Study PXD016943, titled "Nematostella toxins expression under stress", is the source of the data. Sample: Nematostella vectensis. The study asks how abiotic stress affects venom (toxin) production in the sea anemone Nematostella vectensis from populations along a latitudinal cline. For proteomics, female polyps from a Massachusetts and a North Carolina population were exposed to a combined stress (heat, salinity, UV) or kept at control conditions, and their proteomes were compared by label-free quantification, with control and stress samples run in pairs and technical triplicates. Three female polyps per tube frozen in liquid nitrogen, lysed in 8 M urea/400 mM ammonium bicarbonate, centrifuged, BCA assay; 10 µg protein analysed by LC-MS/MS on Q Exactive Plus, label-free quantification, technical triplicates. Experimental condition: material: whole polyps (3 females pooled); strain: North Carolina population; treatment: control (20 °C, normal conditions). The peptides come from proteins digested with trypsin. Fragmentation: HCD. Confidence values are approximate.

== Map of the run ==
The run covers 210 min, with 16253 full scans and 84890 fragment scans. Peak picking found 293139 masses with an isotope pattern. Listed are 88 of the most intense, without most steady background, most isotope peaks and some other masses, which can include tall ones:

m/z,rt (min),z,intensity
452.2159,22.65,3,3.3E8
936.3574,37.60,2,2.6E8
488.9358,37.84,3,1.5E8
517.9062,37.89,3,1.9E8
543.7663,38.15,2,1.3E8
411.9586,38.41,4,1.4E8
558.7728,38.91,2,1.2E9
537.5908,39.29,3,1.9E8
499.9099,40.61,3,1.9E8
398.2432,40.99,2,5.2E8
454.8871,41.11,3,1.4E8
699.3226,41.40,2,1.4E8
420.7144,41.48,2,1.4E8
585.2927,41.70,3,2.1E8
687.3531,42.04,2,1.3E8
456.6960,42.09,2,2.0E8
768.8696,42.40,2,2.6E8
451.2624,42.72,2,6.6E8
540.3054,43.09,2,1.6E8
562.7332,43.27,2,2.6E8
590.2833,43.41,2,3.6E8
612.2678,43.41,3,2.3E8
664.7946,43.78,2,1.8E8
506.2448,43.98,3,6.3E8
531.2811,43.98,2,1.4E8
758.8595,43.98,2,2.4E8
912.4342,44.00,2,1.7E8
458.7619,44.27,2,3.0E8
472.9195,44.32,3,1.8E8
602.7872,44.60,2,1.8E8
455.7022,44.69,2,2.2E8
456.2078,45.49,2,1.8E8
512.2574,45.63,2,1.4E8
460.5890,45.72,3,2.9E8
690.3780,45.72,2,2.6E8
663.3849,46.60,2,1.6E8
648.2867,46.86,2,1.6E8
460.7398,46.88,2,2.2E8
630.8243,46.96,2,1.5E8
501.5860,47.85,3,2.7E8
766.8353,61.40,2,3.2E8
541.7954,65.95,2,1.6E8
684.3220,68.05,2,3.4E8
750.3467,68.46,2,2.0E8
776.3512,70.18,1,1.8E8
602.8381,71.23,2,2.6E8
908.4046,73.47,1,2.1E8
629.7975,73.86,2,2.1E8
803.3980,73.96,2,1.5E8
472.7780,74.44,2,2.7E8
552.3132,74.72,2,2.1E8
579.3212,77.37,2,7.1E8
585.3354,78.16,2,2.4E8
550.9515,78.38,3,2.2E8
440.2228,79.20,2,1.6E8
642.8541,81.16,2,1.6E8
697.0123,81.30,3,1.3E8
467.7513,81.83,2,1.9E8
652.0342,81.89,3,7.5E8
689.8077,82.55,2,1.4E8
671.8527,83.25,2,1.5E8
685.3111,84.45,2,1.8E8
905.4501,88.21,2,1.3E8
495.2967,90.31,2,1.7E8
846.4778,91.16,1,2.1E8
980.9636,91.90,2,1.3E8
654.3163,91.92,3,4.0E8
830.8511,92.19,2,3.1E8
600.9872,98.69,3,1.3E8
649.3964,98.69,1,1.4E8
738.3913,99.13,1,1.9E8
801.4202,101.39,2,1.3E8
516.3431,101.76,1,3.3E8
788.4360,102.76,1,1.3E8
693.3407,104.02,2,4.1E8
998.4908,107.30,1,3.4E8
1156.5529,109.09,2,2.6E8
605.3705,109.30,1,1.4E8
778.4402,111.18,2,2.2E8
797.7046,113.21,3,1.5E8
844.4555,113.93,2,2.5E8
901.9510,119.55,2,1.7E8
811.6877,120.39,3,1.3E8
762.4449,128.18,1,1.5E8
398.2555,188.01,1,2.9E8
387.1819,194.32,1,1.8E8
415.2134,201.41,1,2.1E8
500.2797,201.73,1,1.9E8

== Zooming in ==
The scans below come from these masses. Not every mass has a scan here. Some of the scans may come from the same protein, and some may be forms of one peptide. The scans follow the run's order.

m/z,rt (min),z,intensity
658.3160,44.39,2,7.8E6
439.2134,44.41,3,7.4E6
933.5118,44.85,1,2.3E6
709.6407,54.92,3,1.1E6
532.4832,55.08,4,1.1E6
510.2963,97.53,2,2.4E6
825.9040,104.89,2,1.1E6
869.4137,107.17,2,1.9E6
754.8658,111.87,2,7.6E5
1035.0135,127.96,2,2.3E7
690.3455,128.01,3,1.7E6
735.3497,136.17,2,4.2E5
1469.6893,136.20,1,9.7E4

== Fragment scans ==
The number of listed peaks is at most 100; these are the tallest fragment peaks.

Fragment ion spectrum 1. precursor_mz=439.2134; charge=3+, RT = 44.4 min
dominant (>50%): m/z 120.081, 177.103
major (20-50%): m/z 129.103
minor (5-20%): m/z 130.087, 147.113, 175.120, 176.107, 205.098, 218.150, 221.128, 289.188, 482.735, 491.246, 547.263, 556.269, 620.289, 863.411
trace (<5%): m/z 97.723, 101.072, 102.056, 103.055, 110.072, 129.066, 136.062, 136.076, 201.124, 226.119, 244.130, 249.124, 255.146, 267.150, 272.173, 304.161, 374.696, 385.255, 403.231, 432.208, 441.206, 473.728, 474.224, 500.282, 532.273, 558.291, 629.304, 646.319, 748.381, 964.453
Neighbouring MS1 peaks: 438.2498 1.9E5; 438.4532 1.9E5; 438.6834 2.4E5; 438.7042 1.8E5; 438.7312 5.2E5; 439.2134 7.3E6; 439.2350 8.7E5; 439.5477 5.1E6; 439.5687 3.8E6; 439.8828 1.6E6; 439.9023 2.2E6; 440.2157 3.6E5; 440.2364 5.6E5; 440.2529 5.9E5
Assignments: 147.113 -> y1+ +K, 218.150 -> y2+ +A, 289.188 -> y3+ +A, 491.246 -> y5+ +SD, 620.289 -> y6+ +E, 748.381 -> y7+ +K, 374.696 -> y7++, 863.411 -> y8+ +D, 432.208 -> y8++, 964.453 -> y9+ +T, 482.735 -> y9++, 556.269 -> y10++ +F, 205.098 -> b2+ +GF, 129.103 -> y1-H2O+, 130.087 -> y1-NH3+, 201.124 -> y2-NH3+, 474.224 -> y5-NH3+, 473.728 -> y9-H2O++, 547.263 -> y10-H2O++, 177.103 -> a2+, 221.128 -> int FT-CO, 244.130 -> int DK, 249.124 -> int FT, 102.056 -> imm(E), 120.081 -> imm(F)
Match: GFFTDKESDAAK
Conf.: secure, 99%
Lower-ranked matches: none
From: Protein disulfide-isomerase (NEMVEDRAFT_v1g118540, A7SHH5)

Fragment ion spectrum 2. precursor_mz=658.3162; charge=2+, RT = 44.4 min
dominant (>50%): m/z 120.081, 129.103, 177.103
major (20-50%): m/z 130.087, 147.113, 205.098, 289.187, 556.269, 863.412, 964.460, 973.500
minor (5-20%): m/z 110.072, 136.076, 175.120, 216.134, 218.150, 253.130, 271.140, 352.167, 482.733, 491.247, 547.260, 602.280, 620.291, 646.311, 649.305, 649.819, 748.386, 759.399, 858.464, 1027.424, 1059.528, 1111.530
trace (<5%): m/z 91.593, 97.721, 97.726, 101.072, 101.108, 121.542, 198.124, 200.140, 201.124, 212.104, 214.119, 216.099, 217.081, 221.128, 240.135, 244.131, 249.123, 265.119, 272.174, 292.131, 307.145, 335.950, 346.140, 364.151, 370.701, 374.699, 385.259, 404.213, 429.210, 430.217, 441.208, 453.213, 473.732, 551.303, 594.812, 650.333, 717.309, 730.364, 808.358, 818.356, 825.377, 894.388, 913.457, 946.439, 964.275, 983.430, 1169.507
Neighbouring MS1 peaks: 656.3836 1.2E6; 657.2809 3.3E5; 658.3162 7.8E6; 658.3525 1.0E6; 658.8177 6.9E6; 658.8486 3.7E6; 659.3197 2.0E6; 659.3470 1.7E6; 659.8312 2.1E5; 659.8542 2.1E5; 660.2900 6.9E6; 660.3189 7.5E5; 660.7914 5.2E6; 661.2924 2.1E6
Same neutral mass as scan 1, in a different charge state and at about the same time. Shared peaks include that scan's y5+, y6+, y7+, y7++, y8+, y9+, y9++ and y10++.
Assignments: 147.113 -> y1+ +K, 218.150 -> y2+ +A, 289.187 -> y3+ +A, 404.213 -> y4+ +D, 491.247 -> y5+ +S, 620.291 -> y6+ +E, 748.386 -> y7+ +K, 374.699 -> y7++, 863.412 -> y8+ +D, 964.460 -> y9+ +T, 482.733 -> y9++, 1111.530 -> y10+ +F, 556.269 -> y10++, 205.098 -> b2+ +GF, 352.167 -> b3+ +F, 453.213 -> b4+ +T, 825.377 -> b7+ +DKE, 1169.507 -> b11+, 129.103 -> y1-H2O+, 130.087 -> y1-NH3+, 200.140 -> y2-H2O+, 201.124 -> y2-NH3+, 602.280 -> y6-H2O+, 473.732 -> y9-H2O++, 547.260 -> y10-H2O++, 808.358 -> b7-NH3+, 177.103 -> a2+, 649.305 -> precursor-H2O++, 216.134 -> int DK-CO, 217.081 -> int TD, 221.128 -> int FT-CO, 244.131 -> int DK, 249.123 -> int FT, 346.140 -> int FTD-H2O, 364.151 -> int FTD, 101.108 -> imm(K), 120.081 -> imm(F)
Match: GFFTDKESDAAK
Conf.: secure, 99%
Lower-ranked matches: none
From: Protein disulfide-isomerase (NEMVEDRAFT_v1g118540, A7SHH5)

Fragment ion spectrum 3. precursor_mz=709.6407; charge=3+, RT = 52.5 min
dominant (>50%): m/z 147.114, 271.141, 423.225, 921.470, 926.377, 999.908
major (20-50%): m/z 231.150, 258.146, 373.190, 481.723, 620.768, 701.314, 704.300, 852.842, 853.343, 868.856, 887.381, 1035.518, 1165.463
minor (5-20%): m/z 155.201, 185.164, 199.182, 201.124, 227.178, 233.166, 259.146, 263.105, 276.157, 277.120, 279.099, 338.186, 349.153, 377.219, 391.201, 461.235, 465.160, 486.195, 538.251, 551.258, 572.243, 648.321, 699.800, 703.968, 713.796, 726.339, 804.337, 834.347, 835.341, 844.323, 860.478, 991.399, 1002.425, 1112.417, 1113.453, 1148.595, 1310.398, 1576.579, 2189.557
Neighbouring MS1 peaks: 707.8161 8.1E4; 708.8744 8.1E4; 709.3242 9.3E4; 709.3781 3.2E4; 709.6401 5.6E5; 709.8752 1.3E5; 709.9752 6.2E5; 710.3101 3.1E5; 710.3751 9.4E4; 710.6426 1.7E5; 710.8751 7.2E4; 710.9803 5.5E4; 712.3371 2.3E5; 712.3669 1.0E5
Assignments: 147.114 -> y1+ +K, 276.157 -> y2+ +E, 423.225 -> y3+ +F, 538.251 -> y4+ +D, 701.314 -> y5+ +Y, 887.381 -> y7+ +GE, 1002.425 -> y8+ +D, 1165.463 -> y9+ +Y, 804.337 -> y13++, 868.856 -> y14++ +E, 999.908 -> y16++ +FD, 391.201 -> b3+ +KFD, 481.723 -> b8++, 620.768 -> b10++ +YD, 713.796 -> b12++ +GE, 852.842 -> b14++ +YD, 926.377 -> b15++ +F, 258.146 -> y2-H2O+, 991.399 -> y16-NH3++, 259.146 -> b2-NH3+, 373.190 -> b3-H2O+, 844.323 -> b14-NH3++, 703.968 -> precursor-NH3+++, 263.105 -> int FD, 277.120 -> int FE, 279.099 -> int DY, 465.160 -> int YDGE, 853.343 -> b14++ M+1
Match: KFDEGRNDYDGEYDFEK
Conf.: secure, 99%
Lower-ranked matches: none
From: Protein disulfide-isomerase (NEMVEDRAFT_v1g118540, A7SHH5)

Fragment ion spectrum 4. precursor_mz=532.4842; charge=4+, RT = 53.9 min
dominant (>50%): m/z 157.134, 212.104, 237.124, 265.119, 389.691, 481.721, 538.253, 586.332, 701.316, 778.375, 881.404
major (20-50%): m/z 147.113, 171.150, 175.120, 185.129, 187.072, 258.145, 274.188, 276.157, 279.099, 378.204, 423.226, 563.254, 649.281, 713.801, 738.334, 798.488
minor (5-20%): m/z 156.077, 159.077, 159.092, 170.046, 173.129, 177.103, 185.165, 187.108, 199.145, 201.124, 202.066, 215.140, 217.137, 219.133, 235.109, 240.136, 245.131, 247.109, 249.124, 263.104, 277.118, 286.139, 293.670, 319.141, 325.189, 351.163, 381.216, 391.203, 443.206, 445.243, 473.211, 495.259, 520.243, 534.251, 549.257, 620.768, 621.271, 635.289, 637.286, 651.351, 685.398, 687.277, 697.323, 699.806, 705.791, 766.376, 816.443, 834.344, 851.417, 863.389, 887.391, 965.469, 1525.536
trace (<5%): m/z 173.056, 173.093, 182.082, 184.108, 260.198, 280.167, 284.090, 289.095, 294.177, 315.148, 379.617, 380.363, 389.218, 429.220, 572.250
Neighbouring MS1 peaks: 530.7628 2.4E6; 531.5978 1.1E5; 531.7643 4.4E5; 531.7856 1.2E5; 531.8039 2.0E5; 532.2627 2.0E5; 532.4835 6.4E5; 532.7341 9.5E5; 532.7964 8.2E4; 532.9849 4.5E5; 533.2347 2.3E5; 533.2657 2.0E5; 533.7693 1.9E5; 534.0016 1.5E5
The same neutral mass as scan 3, at another charge. Shared peaks include scan 3's b8++, b10++, b12++, y1+, y2+, y3+, y4+ and y5+.
Assignments: 147.113 -> y1+ +K, 276.157 -> y2+ +E, 423.226 -> y3+ +F, 538.253 -> y4+ +D, 701.316 -> y5+ +Y, 351.163 -> y5++, 391.203 -> b3+ +KFD, 520.243 -> b4+ +E, 481.721 -> b8++, 563.254 -> b9++ +Y, 620.768 -> b10++ +D, 649.281 -> b11++ +G, 713.801 -> b12++ +E, 258.145 -> y2-H2O+, 473.211 -> b8-NH3++
Match: KFDEGRNDYDGEYDFEK
Conf.: secure, 99%
Lower-ranked matches: none
From: Protein disulfide-isomerase (NEMVEDRAFT_v1g118540, A7SHH5)

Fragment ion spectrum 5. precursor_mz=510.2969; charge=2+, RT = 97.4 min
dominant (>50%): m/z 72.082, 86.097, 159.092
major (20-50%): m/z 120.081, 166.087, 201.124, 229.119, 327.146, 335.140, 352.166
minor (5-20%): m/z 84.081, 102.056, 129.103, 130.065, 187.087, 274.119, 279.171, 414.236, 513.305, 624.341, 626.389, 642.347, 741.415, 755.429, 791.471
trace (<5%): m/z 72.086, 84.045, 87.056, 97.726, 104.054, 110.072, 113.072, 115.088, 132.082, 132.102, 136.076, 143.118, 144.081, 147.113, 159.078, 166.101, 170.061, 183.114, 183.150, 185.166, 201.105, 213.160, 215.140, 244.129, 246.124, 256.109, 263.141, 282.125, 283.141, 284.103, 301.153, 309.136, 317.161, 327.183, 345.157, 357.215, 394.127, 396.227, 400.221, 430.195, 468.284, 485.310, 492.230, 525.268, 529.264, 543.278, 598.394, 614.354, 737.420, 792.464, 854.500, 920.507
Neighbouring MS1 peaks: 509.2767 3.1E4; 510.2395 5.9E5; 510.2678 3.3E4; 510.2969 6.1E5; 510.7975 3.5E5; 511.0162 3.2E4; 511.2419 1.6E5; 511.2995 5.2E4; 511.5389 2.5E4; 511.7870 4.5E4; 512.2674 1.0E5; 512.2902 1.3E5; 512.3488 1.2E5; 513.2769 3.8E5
Assignments: 166.087 -> y1+ +F, 279.171 -> y2+ +L, 791.471 -> y7+, 920.507 -> y8+ +E, 229.119 -> b2+ +VE, 529.264 -> b5+ +GDK, 642.347 -> b6+ +I, 741.415 -> b7+ +V, 854.500 -> b8+ +L, 624.341 -> b6-H2O+, 201.124 -> a2+, 614.354 -> a6+, 185.166 -> int IV-CO, 213.160 -> int IV, 244.129 -> int DK, 301.153 -> int GDK, 357.215 -> int DKI, 414.236 -> int GDKI, 430.195 -> int EGDK, 72.082 -> imm(V), 84.045 -> imm(E-H2O), 84.081 -> imm(K-NH3), 86.097 -> imm(L/I), 102.056 -> imm(E), 120.081 -> imm(F)
Match: VEGDKIVLF
Conf.: secure, 98%
Lower-ranked matches: none
From: Protein disulfide-isomerase (NEMVEDRAFT_v1g118540, A7SHH5)

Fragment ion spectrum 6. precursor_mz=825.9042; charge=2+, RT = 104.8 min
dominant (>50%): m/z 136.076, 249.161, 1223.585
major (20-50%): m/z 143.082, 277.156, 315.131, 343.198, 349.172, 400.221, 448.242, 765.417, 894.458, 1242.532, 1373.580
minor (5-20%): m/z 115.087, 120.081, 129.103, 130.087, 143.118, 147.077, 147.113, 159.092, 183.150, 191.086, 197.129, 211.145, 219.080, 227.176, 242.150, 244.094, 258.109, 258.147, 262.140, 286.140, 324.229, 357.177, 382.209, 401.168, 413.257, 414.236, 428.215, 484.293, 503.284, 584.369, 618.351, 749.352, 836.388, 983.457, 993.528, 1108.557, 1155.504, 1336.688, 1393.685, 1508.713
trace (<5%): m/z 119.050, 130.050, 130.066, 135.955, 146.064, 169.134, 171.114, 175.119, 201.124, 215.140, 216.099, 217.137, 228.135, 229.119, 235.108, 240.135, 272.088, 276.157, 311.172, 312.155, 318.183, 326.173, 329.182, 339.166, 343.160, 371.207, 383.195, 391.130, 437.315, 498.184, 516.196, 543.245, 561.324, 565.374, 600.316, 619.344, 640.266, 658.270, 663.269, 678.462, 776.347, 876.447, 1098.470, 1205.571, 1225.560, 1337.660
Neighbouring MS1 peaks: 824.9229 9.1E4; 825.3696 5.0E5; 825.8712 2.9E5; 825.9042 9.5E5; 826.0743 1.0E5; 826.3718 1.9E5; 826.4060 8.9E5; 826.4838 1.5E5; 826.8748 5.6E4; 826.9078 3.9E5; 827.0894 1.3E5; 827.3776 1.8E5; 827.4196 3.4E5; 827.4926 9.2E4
Assignments: 147.113 -> y1+ +K, 262.140 -> y2+ +D, 349.172 -> y3+ +S, 448.242 -> y4+ +V, 561.324 -> y5+ +I, 618.351 -> y6+ +G, 765.417 -> y7+ +F, 894.458 -> y8+ +E, 993.528 -> y9+ +V, 1108.557 -> y10+ +D, 1223.585 -> y11+ +D, 1393.685 -> y13+ +GI, 1508.713 -> y14+ +D, 143.082 -> b2+ +AA, 258.109 -> b3+ +D, 315.131 -> b4+ +G, 428.215 -> b5+ +I, 543.245 -> b6+ +D, 658.270 -> b7+ +D, 129.103 -> y1-H2O+, 130.087 -> y1-NH3+, 876.447 -> y8-H2O+, 1205.571 -> y11-H2O+, 640.266 -> b7-H2O+, 115.087 -> a2+, 400.221 -> a5+, 244.094 -> int ADG, 286.140 -> int DGI, 318.183 -> int FGI, 357.177 -> int ADGI, 401.168 -> int DGID, 120.081 -> imm(F)
Match: AADGIDDVEFGIVSDK
Conf.: secure, 99%
Lower-ranked matches: none
From: Protein disulfide-isomerase (NEMVEDRAFT_v1g118540, A7SHH5)

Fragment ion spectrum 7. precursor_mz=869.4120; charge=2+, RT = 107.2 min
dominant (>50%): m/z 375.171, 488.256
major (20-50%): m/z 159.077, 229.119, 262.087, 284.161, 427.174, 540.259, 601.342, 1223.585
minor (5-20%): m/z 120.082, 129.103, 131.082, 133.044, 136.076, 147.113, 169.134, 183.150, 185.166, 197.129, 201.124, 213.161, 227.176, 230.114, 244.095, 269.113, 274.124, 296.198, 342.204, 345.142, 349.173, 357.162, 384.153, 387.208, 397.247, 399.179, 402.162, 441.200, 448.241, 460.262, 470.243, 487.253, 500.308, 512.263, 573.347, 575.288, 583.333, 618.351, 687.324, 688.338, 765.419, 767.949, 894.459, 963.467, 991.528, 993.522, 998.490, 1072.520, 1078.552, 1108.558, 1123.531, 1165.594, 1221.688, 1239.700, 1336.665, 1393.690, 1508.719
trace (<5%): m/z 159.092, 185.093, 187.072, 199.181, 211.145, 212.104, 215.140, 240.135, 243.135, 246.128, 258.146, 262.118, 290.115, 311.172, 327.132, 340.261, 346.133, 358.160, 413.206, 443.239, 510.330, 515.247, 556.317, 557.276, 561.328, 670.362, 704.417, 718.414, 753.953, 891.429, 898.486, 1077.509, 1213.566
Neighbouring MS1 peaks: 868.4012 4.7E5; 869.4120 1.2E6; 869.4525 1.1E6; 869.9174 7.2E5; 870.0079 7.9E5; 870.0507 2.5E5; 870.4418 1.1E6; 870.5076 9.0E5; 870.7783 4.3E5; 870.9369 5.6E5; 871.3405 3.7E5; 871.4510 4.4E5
Relative to scan 6, the neutral mass is about 87.02 Da heavier. The peaks in common include that scan's y6+, y7+, y8+, y9+, y10+, y11+, y13+ and y14+.
Assignments: 147.113 -> y1+ +K, 349.173 -> y3+ +SD, 448.241 -> y4+ +V, 561.328 -> y5+ +I, 618.351 -> y6+ +G, 765.419 -> y7+ +F, 894.459 -> y8+ +E, 993.522 -> y9+ +V, 1108.558 -> y10+ +D, 1223.585 -> y11+ +D, 1336.665 -> y12+ +I, 1393.690 -> y13+ +G, 1508.719 -> y14+ +D, 159.077 -> b2+ +SA, 230.114 -> b3+ +A, 345.142 -> b4+ +D, 402.162 -> b5+ +G, 515.247 -> b6+ +I, 129.103 -> y1-H2O+, 688.338 -> y13-H2O++, 212.104 -> b3-H2O+, 327.132 -> b4-H2O+, 384.153 -> b5-H2O+, 131.082 -> a2+, 487.253 -> a6+, 244.095 -> int ADG, 120.082 -> imm(F)
Match: SAADGIDDVEFGIVSDK
Conf.: probable, 90%
Lower-ranked matches: none
From: Protein disulfide-isomerase (NEMVEDRAFT_v1g118540, A7SHH5)

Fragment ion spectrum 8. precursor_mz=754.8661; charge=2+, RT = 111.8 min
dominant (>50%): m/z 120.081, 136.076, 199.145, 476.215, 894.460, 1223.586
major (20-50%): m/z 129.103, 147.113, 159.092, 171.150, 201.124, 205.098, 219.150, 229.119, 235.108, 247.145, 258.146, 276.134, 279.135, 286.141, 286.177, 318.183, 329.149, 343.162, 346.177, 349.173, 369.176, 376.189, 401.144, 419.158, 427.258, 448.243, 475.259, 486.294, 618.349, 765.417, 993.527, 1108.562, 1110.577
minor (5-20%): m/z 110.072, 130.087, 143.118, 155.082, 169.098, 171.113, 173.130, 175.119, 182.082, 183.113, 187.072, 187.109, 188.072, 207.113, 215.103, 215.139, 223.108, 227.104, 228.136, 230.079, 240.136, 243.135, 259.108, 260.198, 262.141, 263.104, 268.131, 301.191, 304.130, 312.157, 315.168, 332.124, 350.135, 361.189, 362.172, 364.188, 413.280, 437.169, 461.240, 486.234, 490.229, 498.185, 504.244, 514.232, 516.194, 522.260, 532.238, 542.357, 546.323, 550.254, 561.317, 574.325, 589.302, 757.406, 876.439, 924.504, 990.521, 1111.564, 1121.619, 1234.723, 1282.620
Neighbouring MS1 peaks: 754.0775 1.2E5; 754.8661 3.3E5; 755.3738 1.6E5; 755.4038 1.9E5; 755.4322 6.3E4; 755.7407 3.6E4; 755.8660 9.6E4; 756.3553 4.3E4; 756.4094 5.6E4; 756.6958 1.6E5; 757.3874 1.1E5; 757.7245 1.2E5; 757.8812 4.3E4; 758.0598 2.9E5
Against scan 6, this peptide measures about 142.08 Da lighter. Recurring here: that scan's y3+, y4+, y6+, y7+, y8+, y9+, y10+ and y11+. Shifted by that mass: scan 6's b5+ to 286.141 (b3+ here), b7+ to 516.194 (b5+ here).
Assignments: 147.113 -> y1+ +K, 262.141 -> y2+ +D, 349.173 -> y3+ +S, 448.243 -> y4+ +V, 618.349 -> y6+ +GI, 765.417 -> y7+ +F, 894.460 -> y8+ +E, 993.527 -> y9+ +V, 1108.562 -> y10+ +D, 1223.586 -> y11+ +D, 286.141 -> b3+ +DGI, 516.194 -> b5+ +DD, 129.103 -> y1-H2O+, 130.087 -> y1-NH3+, 268.131 -> b3-H2O+, 498.185 -> b5-H2O+, 258.146 -> a3+, 318.183 -> int FGI, 376.189 -> int VEF, 120.081 -> imm(F)
Match: DGIDDVEFGIVSDK
Conf.: secure, 99%
Lower-ranked matches: none
From: Protein disulfide-isomerase (NEMVEDRAFT_v1g118540, A7SHH5)

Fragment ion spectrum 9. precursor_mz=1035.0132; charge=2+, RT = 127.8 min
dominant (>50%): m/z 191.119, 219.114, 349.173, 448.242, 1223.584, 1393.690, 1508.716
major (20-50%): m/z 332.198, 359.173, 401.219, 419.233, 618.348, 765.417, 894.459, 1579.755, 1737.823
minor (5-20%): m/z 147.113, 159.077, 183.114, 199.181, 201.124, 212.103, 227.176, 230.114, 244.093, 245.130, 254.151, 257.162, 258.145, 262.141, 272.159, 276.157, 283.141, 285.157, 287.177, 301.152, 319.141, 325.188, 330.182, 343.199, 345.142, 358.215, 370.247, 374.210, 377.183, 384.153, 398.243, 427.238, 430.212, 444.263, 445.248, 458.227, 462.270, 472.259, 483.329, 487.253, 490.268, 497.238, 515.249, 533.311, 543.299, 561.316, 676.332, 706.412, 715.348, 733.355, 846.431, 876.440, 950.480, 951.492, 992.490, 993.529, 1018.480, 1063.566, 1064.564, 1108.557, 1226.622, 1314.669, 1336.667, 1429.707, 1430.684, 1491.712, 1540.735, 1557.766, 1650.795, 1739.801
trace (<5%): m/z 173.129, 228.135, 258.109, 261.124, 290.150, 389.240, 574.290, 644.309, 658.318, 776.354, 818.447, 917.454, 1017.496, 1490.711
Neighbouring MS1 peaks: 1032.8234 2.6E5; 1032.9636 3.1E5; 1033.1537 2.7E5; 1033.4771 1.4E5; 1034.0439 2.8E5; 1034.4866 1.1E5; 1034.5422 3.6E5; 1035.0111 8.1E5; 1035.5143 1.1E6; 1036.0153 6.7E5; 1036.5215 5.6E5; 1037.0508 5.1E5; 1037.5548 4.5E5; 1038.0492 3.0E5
Compared with scan 7, this peptide measures about 331.20 Da heavier. Shared peaks include that scan's y6+, y7+, y8+, y9+, y10+, y11+, y12+ and y13+. Moved by the same mass: scan 7's b2+ to 490.268 (b5+ here), b4+ to 676.332 (b7+ here), b5+ to 733.355 (b8+ here), b6+ to 846.431 (b9+ here).
Assignments: 147.113 -> y1+ +K, 262.141 -> y2+ +D, 349.173 -> y3+ +S, 448.242 -> y4+ +V, 618.348 -> y6+ +GI, 765.417 -> y7+ +F, 894.459 -> y8+ +E, 993.529 -> y9+ +V, 1108.557 -> y10+ +D, 1223.584 -> y11+ +D, 1336.667 -> y12+ +I, 1393.690 -> y13+ +G, 1579.755 -> y15+ +AD, 1650.795 -> y16+ +A, 1737.823 -> y17+ +S, 219.114 -> b2+ +AF, 332.198 -> b3+ +L, 419.233 -> b4+ +S, 490.268 -> b5+ +A, 676.332 -> b7+ +AD, 733.355 -> b8+ +G, 846.431 -> b9+ +I, 1490.711 -> y14-H2O+, 401.219 -> b4-H2O+, 472.259 -> b5-H2O+, 543.299 -> b6-H2O+, 658.318 -> b7-H2O+, 715.348 -> b8-H2O+, 191.119 -> a2+, 462.270 -> a5+, 818.447 -> a9+, 159.077 -> int SA, 173.129 -> int LS-CO, 183.114 -> int LS-H2O, 201.124 -> int LS, 212.103 -> int SAA-H2O, 230.114 -> int SAA, 244.093 -> int ADG, 254.151 -> int LSA-H2O, 258.109 -> int AAD, 272.159 -> int LSA, 343.199 -> int LSAA, 345.142 -> int SAAD, 1491.712 -> y14-H2O+ M+1
Match: AFLSAADGIDDVEFGIVSDK
Conf.: secure, 99%
Lower-ranked matches: none
From: Protein disulfide-isomerase (NEMVEDRAFT_v1g118540, A7SHH5)

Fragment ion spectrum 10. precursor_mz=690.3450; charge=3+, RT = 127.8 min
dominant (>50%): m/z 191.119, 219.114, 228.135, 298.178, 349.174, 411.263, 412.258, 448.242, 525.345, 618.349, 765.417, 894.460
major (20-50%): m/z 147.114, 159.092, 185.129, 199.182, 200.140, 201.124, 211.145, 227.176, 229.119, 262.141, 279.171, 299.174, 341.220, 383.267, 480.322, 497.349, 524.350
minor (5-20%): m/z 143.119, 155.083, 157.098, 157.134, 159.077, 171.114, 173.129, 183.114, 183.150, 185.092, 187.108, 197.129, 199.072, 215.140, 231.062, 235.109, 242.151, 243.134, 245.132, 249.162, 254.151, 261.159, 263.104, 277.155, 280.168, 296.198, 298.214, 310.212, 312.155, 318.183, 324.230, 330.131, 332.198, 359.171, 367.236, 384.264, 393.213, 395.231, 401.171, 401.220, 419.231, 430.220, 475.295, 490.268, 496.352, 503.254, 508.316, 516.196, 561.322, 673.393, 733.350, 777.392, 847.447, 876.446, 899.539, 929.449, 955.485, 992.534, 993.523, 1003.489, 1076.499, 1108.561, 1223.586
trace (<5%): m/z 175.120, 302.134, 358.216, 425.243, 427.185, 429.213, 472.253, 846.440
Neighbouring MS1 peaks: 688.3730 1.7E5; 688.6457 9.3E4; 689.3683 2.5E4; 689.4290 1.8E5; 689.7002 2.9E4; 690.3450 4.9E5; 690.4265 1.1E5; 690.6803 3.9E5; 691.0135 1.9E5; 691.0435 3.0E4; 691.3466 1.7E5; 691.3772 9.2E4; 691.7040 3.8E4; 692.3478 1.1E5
Same neutral mass as scan 9, at another charge and at about the same time. Shared peaks include that scan's y3+, y4+, y6+, y7+, y8+, y9+, y10+ and y11+.
Assignments: 147.114 -> y1+ +K, 262.141 -> y2+ +D, 349.174 -> y3+ +S, 448.242 -> y4+ +V, 561.322 -> y5+ +I, 618.349 -> y6+ +G, 765.417 -> y7+ +F, 894.460 -> y8+ +E, 993.523 -> y9+ +V, 1108.561 -> y10+ +D, 1223.586 -> y11+ +D, 219.114 -> b2+ +AF, 332.198 -> b3+ +L, 419.231 -> b4+ +S, 490.268 -> b5+ +A, 733.350 -> b8+ +ADG, 846.440 -> b9+ +I, 1076.499 -> b11+ +DD, 876.446 -> y8-H2O+, 401.220 -> b4-H2O+, 472.253 -> b5-H2O+, 191.119 -> a2+, 302.134 -> int VSD, 318.183 -> int FGI, 330.131 -> int DDV, 401.171 -> int DGID, 847.447 -> b9+ M+1
Match: AFLSAADGIDDVEFGIVSDK
Conf.: secure, 99%
Lower-ranked matches: none
From: Protein disulfide-isomerase (NEMVEDRAFT_v1g118540, A7SHH5)

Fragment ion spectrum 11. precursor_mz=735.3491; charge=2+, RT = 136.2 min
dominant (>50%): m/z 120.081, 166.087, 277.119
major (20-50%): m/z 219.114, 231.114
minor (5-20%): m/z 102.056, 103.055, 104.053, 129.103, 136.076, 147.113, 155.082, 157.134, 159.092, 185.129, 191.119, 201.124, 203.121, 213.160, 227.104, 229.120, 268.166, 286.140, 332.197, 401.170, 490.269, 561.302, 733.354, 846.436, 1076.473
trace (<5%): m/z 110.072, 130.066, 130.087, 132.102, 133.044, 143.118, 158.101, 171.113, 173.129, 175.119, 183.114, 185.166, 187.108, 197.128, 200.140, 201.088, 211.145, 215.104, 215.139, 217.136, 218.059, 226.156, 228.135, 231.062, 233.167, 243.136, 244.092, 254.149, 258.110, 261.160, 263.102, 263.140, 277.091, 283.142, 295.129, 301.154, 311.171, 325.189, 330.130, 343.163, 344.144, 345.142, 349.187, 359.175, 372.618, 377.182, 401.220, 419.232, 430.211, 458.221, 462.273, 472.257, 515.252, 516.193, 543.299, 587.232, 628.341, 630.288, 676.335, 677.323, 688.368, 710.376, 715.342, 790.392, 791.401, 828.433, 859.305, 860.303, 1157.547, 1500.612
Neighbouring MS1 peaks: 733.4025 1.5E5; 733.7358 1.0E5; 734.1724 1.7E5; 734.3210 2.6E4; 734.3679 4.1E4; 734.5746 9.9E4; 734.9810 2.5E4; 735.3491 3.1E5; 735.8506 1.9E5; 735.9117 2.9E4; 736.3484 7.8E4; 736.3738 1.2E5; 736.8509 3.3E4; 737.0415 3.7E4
Against scan 9, this peptide measures about 599.33 Da lighter. Shared peaks include scan 9's b2+, b3+, b4+, b5+, b7+, b8+ and b9+. Moved by the same mass: that scan's y7+ to 166.087 (y1+ here), y8+ to 295.129 (y2+ here).
Assignments: 166.087 -> y1+ +F, 295.129 -> y2+ +E, 219.114 -> b2+ +AF, 332.197 -> b3+ +L, 419.232 -> b4+ +S, 490.269 -> b5+ +A, 561.302 -> b6+ +A, 676.335 -> b7+ +D, 733.354 -> b8+ +G, 846.436 -> b9+ +I, 1076.473 -> b11+ +DD, 277.119 -> y2-H2O+, 401.220 -> b4-H2O+, 472.257 -> b5-H2O+, 543.299 -> b6-H2O+, 715.342 -> b8-H2O+, 828.433 -> b9-H2O+, 1157.547 -> b12-H2O+, 191.119 -> a2+, 462.273 -> a5+, 143.118 -> int GI-CO, 171.113 -> int GI, 173.129 -> int LS-CO, 183.114 -> int LS-H2O, 187.108 -> int DV-CO, 201.124 -> int LS, 215.104 -> int DV, 229.120 -> int ID, 231.062 -> int DD, 233.167 -> int FL-CO, 244.092 -> int ADG, 258.110 -> int AAD, 261.160 -> int FL, 286.140 -> int DGI, 330.130 -> int DDV, 344.144 -> int IDD, 345.142 -> int SAAD, 401.170 -> int DGID, 102.056 -> imm(E), 120.081 -> imm(F)
Match: AFLSAADGIDDVEF
Conf.: secure, 99%
Lower-ranked matches: none
From: Protein disulfide-isomerase (NEMVEDRAFT_v1g118540, A7SHH5)

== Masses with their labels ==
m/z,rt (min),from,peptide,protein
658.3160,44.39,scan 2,GFFTDKESDAAK,Protein disulfide-isomerase (A7SHH5)
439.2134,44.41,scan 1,GFFTDKESDAAK,Protein disulfide-isomerase (A7SHH5)
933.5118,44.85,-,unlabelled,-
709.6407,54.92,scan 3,KFDEGRNDYDGEYDFEK,Protein disulfide-isomerase (A7SHH5)
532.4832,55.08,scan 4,KFDEGRNDYDGEYDFEK,Protein disulfide-isomerase (A7SHH5)
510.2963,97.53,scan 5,VEGDKIVLF,Protein disulfide-isomerase (A7SHH5)
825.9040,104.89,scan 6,AADGIDDVEFGIVSDK,Protein disulfide-isomerase (A7SHH5)
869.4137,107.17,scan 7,SAADGIDDVEFGIVSDK,Protein disulfide-isomerase (A7SHH5)
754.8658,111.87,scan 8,DGIDDVEFGIVSDK,Protein disulfide-isomerase (A7SHH5)
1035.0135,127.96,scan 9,AFLSAADGIDDVEFGIVSDK,Protein disulfide-isomerase (A7SHH5)
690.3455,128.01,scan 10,AFLSAADGIDDVEFGIVSDK,Protein disulfide-isomerase (A7SHH5)
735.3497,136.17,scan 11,AFLSAADGIDDVEF,Protein disulfide-isomerase (A7SHH5)
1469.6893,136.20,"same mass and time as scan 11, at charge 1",AFLSAADGIDDVEF,Protein disulfide-isomerase (A7SHH5)

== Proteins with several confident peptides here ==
- Scans 1, 2, 3, 4, 5, 6, 7, 8, 9, 10 and 11: 8 peptides of Protein disulfide-isomerase (NEMVEDRAFT_v1g118540, A7SHH5). These scans cover residues 155-186, 194-202 and 204-220 of its 481 residues.